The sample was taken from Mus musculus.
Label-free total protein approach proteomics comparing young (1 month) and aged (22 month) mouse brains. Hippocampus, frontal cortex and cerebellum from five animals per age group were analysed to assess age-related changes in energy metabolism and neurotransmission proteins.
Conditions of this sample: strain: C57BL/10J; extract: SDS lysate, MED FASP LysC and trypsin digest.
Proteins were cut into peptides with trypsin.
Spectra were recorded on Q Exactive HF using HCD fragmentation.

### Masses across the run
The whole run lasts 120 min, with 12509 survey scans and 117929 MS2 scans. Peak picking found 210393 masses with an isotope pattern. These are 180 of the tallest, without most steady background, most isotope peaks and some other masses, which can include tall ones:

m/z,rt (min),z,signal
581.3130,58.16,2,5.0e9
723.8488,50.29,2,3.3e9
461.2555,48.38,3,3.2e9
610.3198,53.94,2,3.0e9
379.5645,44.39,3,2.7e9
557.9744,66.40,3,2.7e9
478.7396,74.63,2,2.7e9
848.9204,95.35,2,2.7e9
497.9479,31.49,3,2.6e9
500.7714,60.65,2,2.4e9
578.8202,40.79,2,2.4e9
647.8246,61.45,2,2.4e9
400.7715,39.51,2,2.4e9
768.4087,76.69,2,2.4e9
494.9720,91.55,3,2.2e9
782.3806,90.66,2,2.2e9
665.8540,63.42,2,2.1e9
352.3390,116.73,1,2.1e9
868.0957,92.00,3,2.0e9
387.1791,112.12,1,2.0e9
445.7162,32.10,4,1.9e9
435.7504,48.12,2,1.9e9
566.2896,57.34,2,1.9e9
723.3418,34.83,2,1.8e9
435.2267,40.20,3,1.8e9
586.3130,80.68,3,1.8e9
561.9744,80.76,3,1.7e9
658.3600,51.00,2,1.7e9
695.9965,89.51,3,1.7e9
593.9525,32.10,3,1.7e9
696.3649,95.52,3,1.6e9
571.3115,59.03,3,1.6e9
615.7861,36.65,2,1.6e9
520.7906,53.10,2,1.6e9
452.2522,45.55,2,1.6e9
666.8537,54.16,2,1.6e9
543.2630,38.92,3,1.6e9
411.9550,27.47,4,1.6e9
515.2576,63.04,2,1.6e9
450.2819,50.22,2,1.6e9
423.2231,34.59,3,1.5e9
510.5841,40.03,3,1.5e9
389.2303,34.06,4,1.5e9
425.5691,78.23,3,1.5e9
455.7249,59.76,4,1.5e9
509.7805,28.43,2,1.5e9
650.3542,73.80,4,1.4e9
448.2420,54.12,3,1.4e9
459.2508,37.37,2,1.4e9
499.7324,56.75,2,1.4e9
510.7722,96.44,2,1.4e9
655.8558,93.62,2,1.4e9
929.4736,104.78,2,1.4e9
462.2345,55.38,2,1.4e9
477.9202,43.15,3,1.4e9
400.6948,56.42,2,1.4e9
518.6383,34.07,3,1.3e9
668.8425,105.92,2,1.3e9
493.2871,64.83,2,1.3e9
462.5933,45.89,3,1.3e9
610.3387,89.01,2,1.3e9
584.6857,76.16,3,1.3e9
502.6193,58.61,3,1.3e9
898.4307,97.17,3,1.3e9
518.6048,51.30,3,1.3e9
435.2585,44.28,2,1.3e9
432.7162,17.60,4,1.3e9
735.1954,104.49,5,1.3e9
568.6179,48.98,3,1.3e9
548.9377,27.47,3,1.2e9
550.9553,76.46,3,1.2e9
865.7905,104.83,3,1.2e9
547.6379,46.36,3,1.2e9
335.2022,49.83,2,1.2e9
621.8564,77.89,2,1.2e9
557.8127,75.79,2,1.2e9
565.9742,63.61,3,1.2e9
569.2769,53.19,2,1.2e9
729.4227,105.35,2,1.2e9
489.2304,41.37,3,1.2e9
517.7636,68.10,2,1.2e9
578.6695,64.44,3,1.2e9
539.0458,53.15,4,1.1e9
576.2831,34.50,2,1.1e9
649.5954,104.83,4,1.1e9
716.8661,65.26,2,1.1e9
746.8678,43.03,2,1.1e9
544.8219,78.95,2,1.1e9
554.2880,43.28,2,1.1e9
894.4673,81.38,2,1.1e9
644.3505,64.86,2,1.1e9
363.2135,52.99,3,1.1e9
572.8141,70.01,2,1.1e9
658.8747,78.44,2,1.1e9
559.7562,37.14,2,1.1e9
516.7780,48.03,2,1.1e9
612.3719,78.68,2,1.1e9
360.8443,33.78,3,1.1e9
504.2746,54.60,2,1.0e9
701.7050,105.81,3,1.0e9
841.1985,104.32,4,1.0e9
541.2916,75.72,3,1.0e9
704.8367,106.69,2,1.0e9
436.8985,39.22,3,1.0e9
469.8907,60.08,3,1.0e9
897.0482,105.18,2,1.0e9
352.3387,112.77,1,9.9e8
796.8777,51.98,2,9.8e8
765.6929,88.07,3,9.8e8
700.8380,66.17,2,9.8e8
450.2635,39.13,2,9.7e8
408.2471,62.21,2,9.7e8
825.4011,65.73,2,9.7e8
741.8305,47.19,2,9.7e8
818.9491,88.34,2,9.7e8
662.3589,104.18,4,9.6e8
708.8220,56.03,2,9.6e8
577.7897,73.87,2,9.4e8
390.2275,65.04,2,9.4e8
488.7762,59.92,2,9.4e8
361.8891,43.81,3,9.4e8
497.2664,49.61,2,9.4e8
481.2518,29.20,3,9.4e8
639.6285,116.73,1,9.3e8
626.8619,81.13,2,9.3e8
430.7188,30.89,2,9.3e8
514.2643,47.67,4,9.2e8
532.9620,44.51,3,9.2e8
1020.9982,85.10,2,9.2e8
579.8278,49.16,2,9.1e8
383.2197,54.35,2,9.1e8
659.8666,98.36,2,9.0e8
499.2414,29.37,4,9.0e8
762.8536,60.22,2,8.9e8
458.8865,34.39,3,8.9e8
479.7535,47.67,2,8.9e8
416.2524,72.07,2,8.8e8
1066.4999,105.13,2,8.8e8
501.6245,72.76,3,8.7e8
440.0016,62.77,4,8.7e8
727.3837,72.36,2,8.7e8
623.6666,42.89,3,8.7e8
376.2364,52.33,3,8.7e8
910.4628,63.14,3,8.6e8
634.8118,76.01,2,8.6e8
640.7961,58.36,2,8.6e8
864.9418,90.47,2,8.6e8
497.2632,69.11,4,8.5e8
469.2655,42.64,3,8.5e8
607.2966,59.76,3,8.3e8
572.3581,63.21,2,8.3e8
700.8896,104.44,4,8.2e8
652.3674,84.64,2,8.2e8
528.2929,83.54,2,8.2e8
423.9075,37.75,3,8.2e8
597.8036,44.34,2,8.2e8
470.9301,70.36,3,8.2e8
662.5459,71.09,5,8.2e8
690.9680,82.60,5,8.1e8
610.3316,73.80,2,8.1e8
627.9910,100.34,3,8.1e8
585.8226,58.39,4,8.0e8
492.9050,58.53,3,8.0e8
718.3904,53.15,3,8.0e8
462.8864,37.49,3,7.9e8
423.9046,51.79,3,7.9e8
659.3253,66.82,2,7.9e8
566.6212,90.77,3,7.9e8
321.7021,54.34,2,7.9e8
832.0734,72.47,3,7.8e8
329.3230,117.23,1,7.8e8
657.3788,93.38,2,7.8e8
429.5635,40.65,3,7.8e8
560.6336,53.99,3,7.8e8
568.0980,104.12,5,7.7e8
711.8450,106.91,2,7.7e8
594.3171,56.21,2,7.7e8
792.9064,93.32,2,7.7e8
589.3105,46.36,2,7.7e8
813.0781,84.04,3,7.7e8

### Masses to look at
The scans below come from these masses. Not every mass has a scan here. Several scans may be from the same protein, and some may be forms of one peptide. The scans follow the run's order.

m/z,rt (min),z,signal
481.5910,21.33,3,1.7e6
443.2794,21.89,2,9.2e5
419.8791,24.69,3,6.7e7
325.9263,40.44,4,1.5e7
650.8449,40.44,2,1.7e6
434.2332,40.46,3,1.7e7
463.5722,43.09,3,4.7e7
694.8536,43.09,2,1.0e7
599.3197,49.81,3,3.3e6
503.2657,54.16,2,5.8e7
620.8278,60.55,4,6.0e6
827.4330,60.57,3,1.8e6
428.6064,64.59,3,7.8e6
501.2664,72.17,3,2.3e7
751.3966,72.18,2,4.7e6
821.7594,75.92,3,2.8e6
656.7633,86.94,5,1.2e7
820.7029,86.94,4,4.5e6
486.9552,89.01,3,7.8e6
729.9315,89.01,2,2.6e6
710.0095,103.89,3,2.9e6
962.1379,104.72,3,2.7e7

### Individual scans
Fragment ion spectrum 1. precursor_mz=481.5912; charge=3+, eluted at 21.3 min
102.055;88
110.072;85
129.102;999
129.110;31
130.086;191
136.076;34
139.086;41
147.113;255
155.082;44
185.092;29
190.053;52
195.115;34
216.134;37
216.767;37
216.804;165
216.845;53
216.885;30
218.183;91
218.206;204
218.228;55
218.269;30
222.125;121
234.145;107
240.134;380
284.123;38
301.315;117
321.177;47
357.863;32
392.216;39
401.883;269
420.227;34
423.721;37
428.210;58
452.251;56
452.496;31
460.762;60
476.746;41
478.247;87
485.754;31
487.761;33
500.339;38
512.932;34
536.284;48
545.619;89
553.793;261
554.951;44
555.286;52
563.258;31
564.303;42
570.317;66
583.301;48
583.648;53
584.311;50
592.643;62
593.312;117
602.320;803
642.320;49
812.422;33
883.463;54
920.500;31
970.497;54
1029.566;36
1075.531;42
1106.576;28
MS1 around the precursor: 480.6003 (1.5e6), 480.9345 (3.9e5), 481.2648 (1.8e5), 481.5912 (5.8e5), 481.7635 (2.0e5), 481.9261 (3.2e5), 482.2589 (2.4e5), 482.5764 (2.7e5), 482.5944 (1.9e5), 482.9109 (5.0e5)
Peak assignments: 147.113 = y1, 234.145 = y2, 321.177 = y3, 392.216 = y4, 460.762 = y9 2+, 1106.576 = y11, 553.793 = y11 2+, 602.320 = y12 2+, 401.883 = y12 3+, 240.134 = b2, 129.102 = y1-H2O, 130.086 = y1-NH3, 216.134 = y2-H2O, 452.251 = y9-NH3 2+, 593.312 = y12-H2O 2+, 222.125 = b2-H2O, 284.123 = internal PGE, 102.055 = imm E
Top candidate: [-17.0265]-QKPGETSRALASSK, probability 0.99
Source protein: Activated RNA polymerase II transcriptional coactivator p15 (Sub1, P11031)

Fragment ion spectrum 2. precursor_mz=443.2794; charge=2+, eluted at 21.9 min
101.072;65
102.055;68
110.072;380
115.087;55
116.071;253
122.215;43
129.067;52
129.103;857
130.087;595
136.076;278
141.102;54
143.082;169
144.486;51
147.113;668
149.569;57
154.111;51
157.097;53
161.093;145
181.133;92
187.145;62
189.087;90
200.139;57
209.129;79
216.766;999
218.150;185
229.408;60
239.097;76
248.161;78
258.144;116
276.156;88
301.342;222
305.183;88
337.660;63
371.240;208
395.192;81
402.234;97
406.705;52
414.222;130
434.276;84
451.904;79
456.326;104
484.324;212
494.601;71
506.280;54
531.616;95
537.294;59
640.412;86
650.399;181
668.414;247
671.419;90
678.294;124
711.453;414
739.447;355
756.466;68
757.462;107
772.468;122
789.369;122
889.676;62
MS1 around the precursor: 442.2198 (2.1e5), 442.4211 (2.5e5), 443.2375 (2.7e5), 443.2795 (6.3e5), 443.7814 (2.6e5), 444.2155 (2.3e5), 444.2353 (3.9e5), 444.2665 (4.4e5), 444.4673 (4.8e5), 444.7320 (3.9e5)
Peak assignments: 147.113 = y1, 218.150 = y2, 305.183 = y3, 402.234 = y4, 671.419 = y6, 772.468 = y7, 371.240 = b3, 484.324 = b4, 668.414 = b6, 739.447 = b7, 129.103 = y1-H2O, 130.087 = y1-NH3, 200.139 = y2-H2O, 650.399 = b6-H2O, 187.145 = a2, 456.326 = a4, 640.412 = a6, 711.453 = a7, 434.276 = prec-H2O 2+
Top candidate: LTRIPSAK, probability 0.99
Source protein: Astrocytic phosphoprotein PEA-15 (Pea15, Q62048)

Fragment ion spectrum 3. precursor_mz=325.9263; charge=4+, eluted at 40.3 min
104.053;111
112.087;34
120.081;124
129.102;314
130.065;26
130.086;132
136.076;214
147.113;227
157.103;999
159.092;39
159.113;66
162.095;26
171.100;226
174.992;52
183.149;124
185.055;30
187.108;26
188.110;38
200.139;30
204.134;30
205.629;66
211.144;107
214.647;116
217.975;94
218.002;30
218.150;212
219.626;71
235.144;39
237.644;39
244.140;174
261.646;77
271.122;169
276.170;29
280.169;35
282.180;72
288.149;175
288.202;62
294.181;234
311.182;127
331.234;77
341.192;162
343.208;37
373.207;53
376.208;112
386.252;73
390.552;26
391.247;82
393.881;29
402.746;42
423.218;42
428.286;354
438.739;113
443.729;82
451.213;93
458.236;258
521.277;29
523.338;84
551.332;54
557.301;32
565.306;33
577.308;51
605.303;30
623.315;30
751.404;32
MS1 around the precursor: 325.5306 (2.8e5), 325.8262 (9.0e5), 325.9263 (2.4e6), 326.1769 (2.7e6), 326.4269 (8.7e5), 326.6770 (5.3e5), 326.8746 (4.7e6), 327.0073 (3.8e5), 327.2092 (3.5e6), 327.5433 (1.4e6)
Peak assignments: 147.113 = y1, 294.181 = y2, 565.306 = y4, 751.404 = y6, 376.208 = y6 2+, 390.552 = y9 3+, 288.149 = b2, 451.213 = b3, 129.102 = y1-H2O, 130.086 = y1-NH3, 276.170 = y2-H2O, 271.122 = b2-NH3, 423.218 = a3, 343.208 = internal SVR, 458.236 = internal SVRD, 104.053 = imm M, 112.087 = imm R-NH3, 120.081 = imm F, 136.076 = imm Y
Top candidate: MRYVSVRDFK, probability 0.99
Source protein: Activated RNA polymerase II transcriptional coactivator p15 (Sub1, P11031)
Probable co-eluting peptide: RSPPIPLAK/3 at m/z 326.87, with 218.150 = y2, 244.140 = b2, 331.234 = y3, 341.192 = b3, 428.286 = y4, 551.332 = b5

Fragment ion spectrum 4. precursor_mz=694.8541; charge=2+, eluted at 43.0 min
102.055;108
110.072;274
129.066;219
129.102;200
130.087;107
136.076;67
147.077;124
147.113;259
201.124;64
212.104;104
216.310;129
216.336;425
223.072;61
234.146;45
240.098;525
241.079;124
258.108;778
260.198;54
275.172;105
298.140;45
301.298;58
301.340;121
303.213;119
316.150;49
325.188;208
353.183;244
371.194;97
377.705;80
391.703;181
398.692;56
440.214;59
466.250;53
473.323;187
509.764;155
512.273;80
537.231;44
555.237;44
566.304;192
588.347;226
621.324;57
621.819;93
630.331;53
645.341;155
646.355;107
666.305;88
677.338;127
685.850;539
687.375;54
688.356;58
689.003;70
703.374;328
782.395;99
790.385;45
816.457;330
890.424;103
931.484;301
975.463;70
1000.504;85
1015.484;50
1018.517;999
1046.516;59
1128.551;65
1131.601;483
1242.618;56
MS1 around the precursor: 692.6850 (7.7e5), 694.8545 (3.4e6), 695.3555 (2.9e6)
Peak assignments: 147.113 = y1, 303.213 = y2, 473.323 = y4, 588.347 = y5, 703.374 = y6, 816.457 = y7, 931.484 = y8, 466.250 = y8 2+, 1018.517 = y9, 509.764 = y9 2+, 1131.601 = y10, 566.304 = y10 2+, 630.331 = y11 2+, 258.108 = b2, 371.194 = b3, 129.102 = y1-H2O, 130.087 = y1-NH3, 1000.504 = y9-H2O, 621.324 = y11-H2O 2+, 621.819 = y11-NH3 2+, 240.098 = b2-H2O, 241.079 = b2-NH3, 353.183 = b3-H2O, 440.214 = b4-H2O, 555.237 = b5-H2O, 102.055 = a1, 685.850 = prec-H2O 2+, 201.124 = internal IS, 298.140 = internal ISD-H2O, 316.150 = internal ISD
Top candidate: EQISDIDDAVRK, probability 0.99
Source protein: Activated RNA polymerase II transcriptional coactivator p15 (Sub1, P11031)

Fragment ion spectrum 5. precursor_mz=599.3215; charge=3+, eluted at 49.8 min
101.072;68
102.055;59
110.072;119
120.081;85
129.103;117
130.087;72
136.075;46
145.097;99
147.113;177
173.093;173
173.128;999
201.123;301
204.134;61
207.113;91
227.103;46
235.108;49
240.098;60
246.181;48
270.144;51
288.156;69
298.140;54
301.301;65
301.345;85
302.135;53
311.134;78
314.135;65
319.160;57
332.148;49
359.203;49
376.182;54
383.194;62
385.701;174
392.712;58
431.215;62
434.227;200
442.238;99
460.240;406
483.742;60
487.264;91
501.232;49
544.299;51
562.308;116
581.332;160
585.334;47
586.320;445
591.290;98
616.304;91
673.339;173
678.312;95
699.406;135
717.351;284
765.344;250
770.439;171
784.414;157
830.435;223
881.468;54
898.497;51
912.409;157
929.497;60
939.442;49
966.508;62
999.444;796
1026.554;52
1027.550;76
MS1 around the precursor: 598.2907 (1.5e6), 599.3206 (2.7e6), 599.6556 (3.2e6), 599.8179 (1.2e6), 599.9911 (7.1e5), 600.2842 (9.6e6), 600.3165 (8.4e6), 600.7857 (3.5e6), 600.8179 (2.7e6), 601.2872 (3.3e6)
Peak assignments: 359.203 = y3, 487.264 = y4, 616.304 = y5, 717.351 = y6, 830.435 = y7, 929.497 = y8, 1026.554 = y9, 562.308 = y10 2+, 332.148 = b3, 431.215 = b4, 544.299 = b5, 673.339 = b6, 385.701 = b7 2+, 434.227 = b8 2+, 966.508 = b9, 314.135 = b3-H2O, 101.072 = imm Q, 102.055 = imm E, 110.072 = imm H
Top candidate: GHHVLEPPVITEQSPR, probability 0.99
Source protein: Neural cell adhesion molecule L1 (L1cam, P11627)
Probable co-eluting peptide: TVSFSSMPSEK/2 at m/z 600.28, with 147.113 = y1, 201.123 = b2, 288.156 = b3, 460.240 = y4, 678.312 = y6, 765.344 = y7, 912.409 = y8, 999.444 = y9

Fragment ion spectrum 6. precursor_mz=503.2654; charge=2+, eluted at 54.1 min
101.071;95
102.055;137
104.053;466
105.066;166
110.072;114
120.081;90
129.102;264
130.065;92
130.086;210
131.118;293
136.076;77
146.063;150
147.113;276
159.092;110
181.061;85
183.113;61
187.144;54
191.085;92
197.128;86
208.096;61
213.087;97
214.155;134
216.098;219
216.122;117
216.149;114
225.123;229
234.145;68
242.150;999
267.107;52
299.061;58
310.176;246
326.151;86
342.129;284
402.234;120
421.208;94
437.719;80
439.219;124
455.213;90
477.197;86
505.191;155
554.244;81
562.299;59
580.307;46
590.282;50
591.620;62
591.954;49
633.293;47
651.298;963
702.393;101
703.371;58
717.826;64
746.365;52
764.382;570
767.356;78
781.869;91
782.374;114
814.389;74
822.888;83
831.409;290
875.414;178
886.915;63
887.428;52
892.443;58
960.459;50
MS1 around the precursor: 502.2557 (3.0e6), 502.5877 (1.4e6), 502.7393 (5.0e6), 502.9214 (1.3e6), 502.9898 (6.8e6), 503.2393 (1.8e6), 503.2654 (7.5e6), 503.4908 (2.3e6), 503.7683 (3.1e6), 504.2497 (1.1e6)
Peak assignments: 147.113 = y1, 310.176 = y2, 439.219 = y3, 554.244 = y4, 651.298 = y5, 326.151 = y5 2+, 764.382 = y6, 892.443 = y7, 242.150 = b2, 129.102 = y1-H2O, 130.086 = y1-NH3, 421.208 = y3-H2O, 633.293 = y5-H2O, 746.365 = y6-H2O, 875.414 = y7-NH3, 437.719 = y7-H2O 2+, 225.123 = b2-NH3, 214.155 = a2, 213.087 = internal PD, 342.129 = internal PDE, 455.213 = internal IPDE, 505.191 = internal PDEY, 101.071 = imm Q, 102.055 = imm E, 136.076 = imm Y
Top candidate: IQIPDEYK, probability 0.99
Source protein: Neural cell adhesion molecule L1 (L1cam, P11627)

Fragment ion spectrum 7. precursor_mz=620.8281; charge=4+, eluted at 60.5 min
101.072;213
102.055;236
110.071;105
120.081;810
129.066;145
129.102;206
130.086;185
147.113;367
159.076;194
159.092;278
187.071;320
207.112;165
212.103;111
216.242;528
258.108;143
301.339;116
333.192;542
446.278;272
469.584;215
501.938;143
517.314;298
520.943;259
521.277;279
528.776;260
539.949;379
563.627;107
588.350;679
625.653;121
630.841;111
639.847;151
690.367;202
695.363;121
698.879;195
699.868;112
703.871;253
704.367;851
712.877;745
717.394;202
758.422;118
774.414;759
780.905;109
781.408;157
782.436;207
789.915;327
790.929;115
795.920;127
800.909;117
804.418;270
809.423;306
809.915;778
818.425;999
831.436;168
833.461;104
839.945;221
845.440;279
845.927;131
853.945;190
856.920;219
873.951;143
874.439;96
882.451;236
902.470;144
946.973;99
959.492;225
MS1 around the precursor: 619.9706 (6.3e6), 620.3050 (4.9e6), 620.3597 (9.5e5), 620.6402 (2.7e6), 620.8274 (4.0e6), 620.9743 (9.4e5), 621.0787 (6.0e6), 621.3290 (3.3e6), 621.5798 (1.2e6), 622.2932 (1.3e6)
Peak assignments: 147.113 = y1, 333.192 = y2, 446.278 = y3, 517.314 = y4, 588.350 = y5, 717.394 = y6, 774.414 = y7, 902.470 = y9, 959.492 = y10, 528.776 = y11 2+, 712.877 = b12 2+, 789.915 = b14 2+, 818.425 = b15 2+, 853.945 = b16 2+, 882.451 = b17 2+, 946.973 = b18 2+, 129.102 = y1-H2O, 130.086 = y1-NH3, 639.847 = b11-NH3 2+, 703.871 = b12-H2O 2+, 704.367 = b12-NH3 2+, 780.905 = b14-H2O 2+, 781.408 = b14-NH3 2+, 809.423 = b15-H2O 2+, 809.915 = b15-NH3 2+, 101.072 = a1, 129.066 = internal GA, 159.076 = internal GE-CO, 187.071 = internal GE, 212.103 = internal PGG, 258.108 = internal AGE, 102.055 = imm E, 159.092 = imm W
Top candidate: QPISVRREEVTEPGGAGEAALWK, probability 0.99
Source protein: Tudor and KH domain-containing protein (Tdrkh, Q80VL1)

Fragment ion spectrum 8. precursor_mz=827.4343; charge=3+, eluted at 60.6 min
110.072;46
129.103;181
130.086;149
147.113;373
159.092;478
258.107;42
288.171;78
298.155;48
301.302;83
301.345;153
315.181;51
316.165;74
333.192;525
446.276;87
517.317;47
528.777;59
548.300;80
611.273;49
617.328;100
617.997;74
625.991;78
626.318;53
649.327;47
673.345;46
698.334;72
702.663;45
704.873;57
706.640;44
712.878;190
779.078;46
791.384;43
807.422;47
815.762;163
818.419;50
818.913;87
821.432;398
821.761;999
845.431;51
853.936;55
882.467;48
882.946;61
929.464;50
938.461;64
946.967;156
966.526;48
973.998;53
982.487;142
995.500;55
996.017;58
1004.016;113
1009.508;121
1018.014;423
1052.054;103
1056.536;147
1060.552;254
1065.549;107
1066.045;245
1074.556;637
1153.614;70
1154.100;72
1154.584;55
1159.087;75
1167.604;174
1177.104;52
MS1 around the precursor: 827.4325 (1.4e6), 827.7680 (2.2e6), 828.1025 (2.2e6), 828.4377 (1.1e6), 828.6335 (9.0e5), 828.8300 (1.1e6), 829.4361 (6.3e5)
Same neutral mass as scan 7, in a different charge state and at about the same time. Recurring here: that scan's b16 2+, b17 2+, b18 2+, y1, y2, y3, y4 and y11 2+.
Peak assignments: 147.113 = y1, 333.192 = y2, 446.276 = y3, 517.317 = y4, 1056.536 = y11, 528.777 = y11 2+, 548.300 = b9 2+, 712.878 = b12 2+, 818.419 = b15 2+, 853.936 = b16 2+, 882.467 = b17 2+, 946.967 = b18 2+, 982.487 = b19 2+, 1018.014 = b20 2+, 1074.556 = b21 2+, 1167.604 = b22 2+, 129.103 = y1-H2O, 130.086 = y1-NH3, 315.181 = y2-H2O, 316.165 = y2-NH3, 845.431 = b16-NH3 2+, 938.461 = b18-NH3 2+, 973.998 = b19-NH3 2+, 1009.508 = b20-NH3 2+, 1065.549 = b21-H2O 2+, 1066.045 = b21-NH3 2+, 1159.087 = b22-NH3 2+, 821.432 = prec-H2O 3+, 821.761 = prec-NH3 3+, 258.107 = internal AGE, 159.092 = imm W
Top candidate: QPISVRREEVTEPGGAGEAALWK, probability 0.90
Source protein: Tudor and KH domain-containing protein (Tdrkh, Q80VL1)

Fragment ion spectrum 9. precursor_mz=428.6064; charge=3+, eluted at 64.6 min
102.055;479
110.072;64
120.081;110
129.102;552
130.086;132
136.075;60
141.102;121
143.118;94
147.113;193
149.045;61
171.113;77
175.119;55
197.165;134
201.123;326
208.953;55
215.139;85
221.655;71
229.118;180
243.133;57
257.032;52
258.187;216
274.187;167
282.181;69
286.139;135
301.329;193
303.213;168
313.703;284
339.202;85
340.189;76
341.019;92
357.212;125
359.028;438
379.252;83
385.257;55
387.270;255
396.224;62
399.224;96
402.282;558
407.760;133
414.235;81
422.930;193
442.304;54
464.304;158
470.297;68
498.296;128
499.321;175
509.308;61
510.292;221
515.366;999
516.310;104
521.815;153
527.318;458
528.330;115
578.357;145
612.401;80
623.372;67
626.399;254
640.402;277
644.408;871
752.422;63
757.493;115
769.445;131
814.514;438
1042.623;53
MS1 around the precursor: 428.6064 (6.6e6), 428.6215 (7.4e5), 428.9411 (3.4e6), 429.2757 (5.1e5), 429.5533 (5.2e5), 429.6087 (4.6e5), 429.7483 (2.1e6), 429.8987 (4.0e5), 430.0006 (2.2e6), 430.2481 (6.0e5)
Peak assignments: 147.113 = y1, 303.213 = y2, 402.282 = y3, 515.366 = y4, 258.187 = y4 2+, 644.408 = y5, 757.493 = y6, 379.252 = y6 2+, 814.514 = y7, 407.760 = y7 2+, 464.304 = y8 2+, 1042.623 = y9, 521.815 = y9 2+, 578.357 = y10 2+, 357.212 = b3, 470.297 = b4, 527.318 = b5, 640.402 = b6, 769.445 = b7, 129.102 = y1-H2O, 130.086 = y1-NH3, 385.257 = y3-NH3, 626.399 = y5-H2O, 313.703 = y5-H2O 2+, 339.202 = b3-H2O, 340.189 = b3-NH3, 509.308 = b5-H2O, 510.292 = b5-NH3, 623.372 = b6-NH3, 752.422 = b7-NH3, 442.304 = a4, 499.321 = a5, 422.930 = prec-NH3 3+, 143.118 = internal IG-CO, 171.113 = internal IG, 201.123 = internal LD-CO, 215.139 = internal LE-CO, 229.118 = internal LD, 243.133 = internal LE, 286.139 = internal DIG, 399.224 = internal LDIG, 102.055 = imm E
Top candidate: KLDIGLELVRK, probability 0.99
Source protein: Tudor and KH domain-containing protein (Tdrkh, Q80VL1)

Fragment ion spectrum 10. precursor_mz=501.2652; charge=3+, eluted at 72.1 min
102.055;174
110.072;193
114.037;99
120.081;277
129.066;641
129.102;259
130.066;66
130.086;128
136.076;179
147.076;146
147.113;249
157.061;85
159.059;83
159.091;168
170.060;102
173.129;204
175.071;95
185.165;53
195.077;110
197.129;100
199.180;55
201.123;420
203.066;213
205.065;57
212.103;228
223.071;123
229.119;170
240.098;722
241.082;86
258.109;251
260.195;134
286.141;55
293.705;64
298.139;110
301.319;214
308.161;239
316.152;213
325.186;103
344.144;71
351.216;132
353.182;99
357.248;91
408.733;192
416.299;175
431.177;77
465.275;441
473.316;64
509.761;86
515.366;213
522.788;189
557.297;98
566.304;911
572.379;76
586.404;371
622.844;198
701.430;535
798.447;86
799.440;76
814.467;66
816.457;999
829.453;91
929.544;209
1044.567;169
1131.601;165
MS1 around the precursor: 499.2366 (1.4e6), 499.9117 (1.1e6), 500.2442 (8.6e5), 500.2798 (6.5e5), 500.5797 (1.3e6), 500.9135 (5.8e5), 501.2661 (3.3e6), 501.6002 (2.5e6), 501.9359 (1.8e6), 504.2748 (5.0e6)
Relative to scan 4, the neutral mass is about 113.08 Da heavier. Shared peaks include that scan's b2. Shifted by that mass: scan 4's y1 to 260.195 (y2 here), y2 to 416.299 (y3 here), y4 to 586.404 (y5 here), y5 to 701.430 (y6 here), y6 to 816.457 (y7 here).
Peak assignments: 260.195 = y2, 416.299 = y3, 515.366 = y4, 586.404 = y5, 293.705 = y5 2+, 701.430 = y6, 351.216 = y6 2+, 816.457 = y7, 408.733 = y7 2+, 929.544 = y8, 465.275 = y8 2+, 1044.567 = y9, 522.788 = y9 2+, 1131.601 = y10, 566.304 = y10 2+, 622.844 = y11 2+, 258.109 = b2, 798.447 = y7-H2O, 557.297 = y10-H2O 2+, 240.098 = b2-H2O, 241.082 = b2-NH3, 353.182 = b3-H2O, 102.055 = a1, 173.129 = internal IS-CO, 175.071 = internal SD-CO, 201.123 = internal IS, 203.066 = internal SD, 229.119 = internal DI, 286.141 = internal DAV, 298.139 = internal ISD-H2O, 316.152 = internal ISD, 344.144 = internal DID, 431.177 = internal SDID
Top candidate: EQISDIDDAVRKL, probability 0.99
Source protein: Activated RNA polymerase II transcriptional coactivator p15 (Sub1, P11031)

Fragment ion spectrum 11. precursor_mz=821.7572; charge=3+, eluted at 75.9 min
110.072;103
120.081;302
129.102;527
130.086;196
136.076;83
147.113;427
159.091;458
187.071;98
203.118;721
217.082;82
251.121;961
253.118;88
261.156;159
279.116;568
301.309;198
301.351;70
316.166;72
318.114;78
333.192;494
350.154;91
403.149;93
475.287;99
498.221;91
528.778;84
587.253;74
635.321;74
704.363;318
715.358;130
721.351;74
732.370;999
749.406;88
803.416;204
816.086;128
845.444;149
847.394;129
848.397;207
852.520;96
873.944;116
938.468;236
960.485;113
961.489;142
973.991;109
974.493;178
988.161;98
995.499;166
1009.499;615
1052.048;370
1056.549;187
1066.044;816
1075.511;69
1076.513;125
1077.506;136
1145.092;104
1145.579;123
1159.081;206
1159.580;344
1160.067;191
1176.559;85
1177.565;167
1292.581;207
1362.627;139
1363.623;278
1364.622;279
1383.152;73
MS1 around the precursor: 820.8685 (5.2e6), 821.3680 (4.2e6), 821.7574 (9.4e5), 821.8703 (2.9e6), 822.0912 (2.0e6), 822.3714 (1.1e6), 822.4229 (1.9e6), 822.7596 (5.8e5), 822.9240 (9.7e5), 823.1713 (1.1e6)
Against scan 8, this peptide measures about 17.03 Da lighter. Recurring here: that scan's y1, y2, y11 and y11 2+. Shifted by that mass, divided by the ion's charge: that scan's b12 2+ to 704.363, b17 2+ to 873.944, b18 2+ to 938.468, b19 2+ to 973.991, b20 2+ to 1009.499.
Peak assignments: 147.113 = y1, 333.192 = y2, 1056.549 = y11, 528.778 = y11 2+, 704.363 = b12 2+, 873.944 = b17 2+, 938.468 = b18 2+, 973.991 = b19 2+, 1009.499 = b20 2+, 1066.044 = b21 2+, 1159.081 = b22 2+, 129.102 = y1-H2O, 130.086 = y1-NH3, 316.166 = y2-NH3, 816.086 = prec-NH3 3+, 159.091 = imm W, 974.493 = b19 2+ iso1, 1159.580 = b22 2+ iso1
Top candidate: [-17.0265]-QPISVRREEVTEPGGAGEAALWK, probability 0.90
Source protein: Tudor and KH domain-containing protein (Tdrkh, Q80VL1)
Probable co-eluting peptide: FMADTDLDPGCTLNK/2 at m/z 820.87, with 261.156 = y2, 279.116 = b2, 350.154 = b3, 475.287 = y4, 635.321 = y6, 732.370 = y7, 847.394 = y8, 960.485 = y9, 1075.511 = y10, 1176.559 = y11, 1362.627 = y13

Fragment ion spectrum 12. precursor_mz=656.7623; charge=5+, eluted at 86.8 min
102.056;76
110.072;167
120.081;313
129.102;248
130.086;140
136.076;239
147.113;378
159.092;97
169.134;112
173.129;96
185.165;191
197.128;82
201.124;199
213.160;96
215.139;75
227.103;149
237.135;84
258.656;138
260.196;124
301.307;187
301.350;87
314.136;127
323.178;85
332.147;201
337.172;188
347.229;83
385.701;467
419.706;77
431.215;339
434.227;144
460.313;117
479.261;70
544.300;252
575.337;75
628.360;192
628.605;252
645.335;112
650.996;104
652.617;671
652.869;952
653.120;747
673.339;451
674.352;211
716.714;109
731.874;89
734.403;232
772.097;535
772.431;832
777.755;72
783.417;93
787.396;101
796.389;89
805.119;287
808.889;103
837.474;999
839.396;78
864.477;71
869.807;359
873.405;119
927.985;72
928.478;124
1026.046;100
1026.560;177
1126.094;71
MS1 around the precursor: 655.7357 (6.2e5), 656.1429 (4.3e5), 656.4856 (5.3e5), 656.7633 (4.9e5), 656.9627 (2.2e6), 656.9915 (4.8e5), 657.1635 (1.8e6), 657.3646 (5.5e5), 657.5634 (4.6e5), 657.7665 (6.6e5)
Compared with scan 5, this peptide measures about 1483.83 Da heavier. The peaks in common include that scan's b3, b4, b5, b6, b7 2+ and b8 2+.
Peak assignments: 147.113 = y1, 260.196 = y2, 347.229 = y3, 460.313 = y4, 575.337 = y5, 734.403 = y19 3+, 772.097 = y20 3+, 805.119 = y21 3+, 837.474 = y22 3+, 332.147 = b3, 431.215 = b4, 544.300 = b5, 673.339 = b6, 337.172 = b6 2+, 385.701 = b7 2+, 434.227 = b8 2+, 129.102 = y1-H2O, 130.086 = y1-NH3, 314.136 = b3-H2O, 169.134 = internal PV-CO, 173.129 = internal IS-CO, 185.165 = internal VL-CO, 197.128 = internal PV, 201.124 = internal IS, 213.160 = internal VL, 215.139 = internal IT, 227.103 = internal EP, 237.135 = internal HV, 479.261 = internal HVLE, 102.056 = imm E, 110.072 = imm H, 120.081 = imm F, 772.431 = y20 3+ iso1
Top candidate: GHHVLEPPVITEQSPRRLVVFPTDDISLK, probability 0.90
Source protein: Neural cell adhesion molecule L1 (L1cam, P11627)

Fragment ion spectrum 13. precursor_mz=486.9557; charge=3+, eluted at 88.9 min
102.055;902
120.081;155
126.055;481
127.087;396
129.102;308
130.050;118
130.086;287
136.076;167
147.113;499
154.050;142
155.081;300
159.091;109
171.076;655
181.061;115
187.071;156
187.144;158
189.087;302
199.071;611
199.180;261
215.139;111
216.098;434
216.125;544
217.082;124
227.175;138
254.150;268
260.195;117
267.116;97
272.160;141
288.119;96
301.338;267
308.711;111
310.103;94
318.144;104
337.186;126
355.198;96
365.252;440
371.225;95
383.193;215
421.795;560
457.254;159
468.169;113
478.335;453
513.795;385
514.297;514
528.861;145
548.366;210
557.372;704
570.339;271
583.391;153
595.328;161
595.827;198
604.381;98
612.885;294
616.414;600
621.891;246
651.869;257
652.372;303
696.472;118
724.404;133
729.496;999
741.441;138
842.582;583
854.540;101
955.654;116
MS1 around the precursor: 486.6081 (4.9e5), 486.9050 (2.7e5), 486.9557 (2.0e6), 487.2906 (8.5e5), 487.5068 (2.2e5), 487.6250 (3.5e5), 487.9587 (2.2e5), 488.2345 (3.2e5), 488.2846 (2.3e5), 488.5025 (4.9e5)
Peak assignments: 147.113 = y1, 260.195 = y2, 187.144 = y3 2+, 616.414 = y5, 308.711 = y5 2+, 729.496 = y6, 365.252 = y6 2+, 842.582 = y7, 421.795 = y7 2+, 478.335 = y8 2+, 528.861 = y9 2+, 557.372 = y10 2+, 621.891 = y11 2+, 217.082 = b2, 129.102 = y1-H2O, 130.086 = y1-NH3, 548.366 = y10-H2O 2+, 612.885 = y11-H2O 2+, 199.071 = b2-H2O, 102.055 = a1, 189.087 = a2, 187.071 = internal EG, 199.180 = internal LL-CO, 215.139 = internal TL, 227.175 = internal LL, 254.150 = internal GTL-H2O, 272.160 = internal GTL, 288.119 = internal EGT
Top candidate: ESEGTLLLSRLIK, probability 0.99
Source protein: Tudor and KH domain-containing protein (Tdrkh, Q80VL1)

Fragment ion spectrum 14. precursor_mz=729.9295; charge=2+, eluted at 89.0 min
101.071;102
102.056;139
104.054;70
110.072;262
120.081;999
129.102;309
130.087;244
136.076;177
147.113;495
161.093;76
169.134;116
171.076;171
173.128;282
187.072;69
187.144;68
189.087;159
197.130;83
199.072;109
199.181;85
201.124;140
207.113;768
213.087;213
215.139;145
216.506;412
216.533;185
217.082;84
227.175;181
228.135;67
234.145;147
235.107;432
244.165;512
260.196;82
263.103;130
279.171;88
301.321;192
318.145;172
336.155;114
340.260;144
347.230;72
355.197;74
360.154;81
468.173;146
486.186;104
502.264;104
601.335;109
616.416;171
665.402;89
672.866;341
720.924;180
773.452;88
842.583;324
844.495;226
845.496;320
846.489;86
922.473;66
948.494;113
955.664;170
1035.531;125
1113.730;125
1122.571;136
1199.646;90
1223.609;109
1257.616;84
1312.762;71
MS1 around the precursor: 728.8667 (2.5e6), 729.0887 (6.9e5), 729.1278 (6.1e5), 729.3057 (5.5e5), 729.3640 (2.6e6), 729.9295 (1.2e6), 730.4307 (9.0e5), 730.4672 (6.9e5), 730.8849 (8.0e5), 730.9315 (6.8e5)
Same neutral mass as scan 13, in a different charge state and at about the same time. Recurring here: that scan's b2, y1, y2, y5 and y7.
Peak assignments: 147.113 = y1, 260.196 = y2, 616.416 = y5, 842.583 = y7, 955.664 = y8, 1113.730 = y10, 665.402 = y12 2+, 217.082 = b2, 1199.646 = b11, 1312.762 = b12, 129.102 = y1-H2O, 130.087 = y1-NH3, 199.072 = b2-H2O, 486.186 = b5-H2O, 102.056 = a1, 189.087 = a2, 720.924 = prec-H2O 2+, 340.260 = internal LLL
Top candidate: ESEGTLLLSRLIK, probability 0.99
Source protein: Tudor and KH domain-containing protein (Tdrkh, Q80VL1)

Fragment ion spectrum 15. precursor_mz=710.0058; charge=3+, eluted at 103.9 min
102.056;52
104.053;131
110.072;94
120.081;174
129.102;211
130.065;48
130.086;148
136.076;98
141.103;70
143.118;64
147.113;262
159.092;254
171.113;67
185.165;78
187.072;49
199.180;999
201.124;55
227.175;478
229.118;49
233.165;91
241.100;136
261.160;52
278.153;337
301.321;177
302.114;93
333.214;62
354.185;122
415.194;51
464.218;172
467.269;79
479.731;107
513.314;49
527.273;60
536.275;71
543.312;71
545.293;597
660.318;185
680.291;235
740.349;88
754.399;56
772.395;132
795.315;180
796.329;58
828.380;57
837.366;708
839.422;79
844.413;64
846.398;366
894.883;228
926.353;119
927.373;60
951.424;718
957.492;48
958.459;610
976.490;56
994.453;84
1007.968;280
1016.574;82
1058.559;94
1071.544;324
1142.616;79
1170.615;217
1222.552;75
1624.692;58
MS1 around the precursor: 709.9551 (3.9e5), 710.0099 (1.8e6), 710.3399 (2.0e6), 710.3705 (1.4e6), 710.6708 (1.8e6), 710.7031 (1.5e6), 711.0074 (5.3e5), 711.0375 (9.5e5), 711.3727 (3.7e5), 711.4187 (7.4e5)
Peak assignments: 147.113 = y1, 278.153 = y2, 464.218 = y4, 680.291 = y6, 795.315 = y7, 926.353 = y8, 837.366 = y13 2+, 894.883 = y14 2+, 951.424 = y15 2+, 1007.968 = y16 2+, 227.175 = b2, 1016.574 = b8, 129.102 = y1-H2O, 130.086 = y1-NH3, 199.180 = a2, 187.072 = internal EG, 201.124 = internal ID-CO, 229.118 = internal ID, 102.056 = imm E, 104.053 = imm M, 136.076 = imm Y, 159.092 = imm W
Top candidate: ILIDIREYWMDSEGEMK, probability 0.99
Source protein: Activated RNA polymerase II transcriptional coactivator p15 (Sub1, P11031)

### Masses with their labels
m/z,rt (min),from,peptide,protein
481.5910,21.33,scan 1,[-17.0265]-QKPGETSRALASSK,Sub1
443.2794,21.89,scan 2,LTRIPSAK,Pea15
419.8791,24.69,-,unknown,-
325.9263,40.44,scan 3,MRYVSVRDFK,Sub1
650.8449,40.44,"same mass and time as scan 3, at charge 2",MRYVSVRDFK,Sub1
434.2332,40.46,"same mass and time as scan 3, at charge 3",MRYVSVRDFK,Sub1
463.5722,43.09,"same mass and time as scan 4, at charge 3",EQISDIDDAVRK,Sub1
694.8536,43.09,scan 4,EQISDIDDAVRK,Sub1
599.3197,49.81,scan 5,GHHVLEPPVITEQSPR,L1cam
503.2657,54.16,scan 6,IQIPDEYK,L1cam
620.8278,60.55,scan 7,QPISVRREEVTEPGGAGEAALWK,Tdrkh
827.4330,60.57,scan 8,QPISVRREEVTEPGGAGEAALWK,Tdrkh
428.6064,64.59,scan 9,KLDIGLELVRK,Tdrkh
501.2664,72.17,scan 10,EQISDIDDAVRKL,Sub1
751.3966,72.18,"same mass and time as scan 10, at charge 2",EQISDIDDAVRKL,Sub1
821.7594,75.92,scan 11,[-17.0265]-QPISVRREEVTEPGGAGEAALWK,Tdrkh
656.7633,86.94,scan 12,GHHVLEPPVITEQSPRRLVVFPTDDISLK,L1cam
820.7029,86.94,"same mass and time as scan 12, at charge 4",GHHVLEPPVITEQSPRRLVVFPTDDISLK,L1cam
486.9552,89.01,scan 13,ESEGTLLLSRLIK,Tdrkh
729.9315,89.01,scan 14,ESEGTLLLSRLIK,Tdrkh
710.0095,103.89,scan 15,ILIDIREYWMDSEGEMK,Sub1
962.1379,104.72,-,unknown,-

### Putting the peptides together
- Scans 1, 3, 4, 10 and 15: 5 peptides of Activated RNA polymerase II transcriptional coactivator p15 (Sub1, P11031). These scans cover residues 40-53, 69-78, 81-97 and 115-127 of its 127 residues.
- Scans 5, 6 and 12: 3 peptides of Neural cell adhesion molecule L1 (L1cam, P11627). These scans cover residues 20-56 of its 1260 residues.
- Scans 7, 8, 9, 11, 13 and 14: 3 peptides of Tudor and KH domain-containing protein (Tdrkh, Q80VL1). These scans cover residues 163-175, 216-238 and 479-489 of its 560 residues.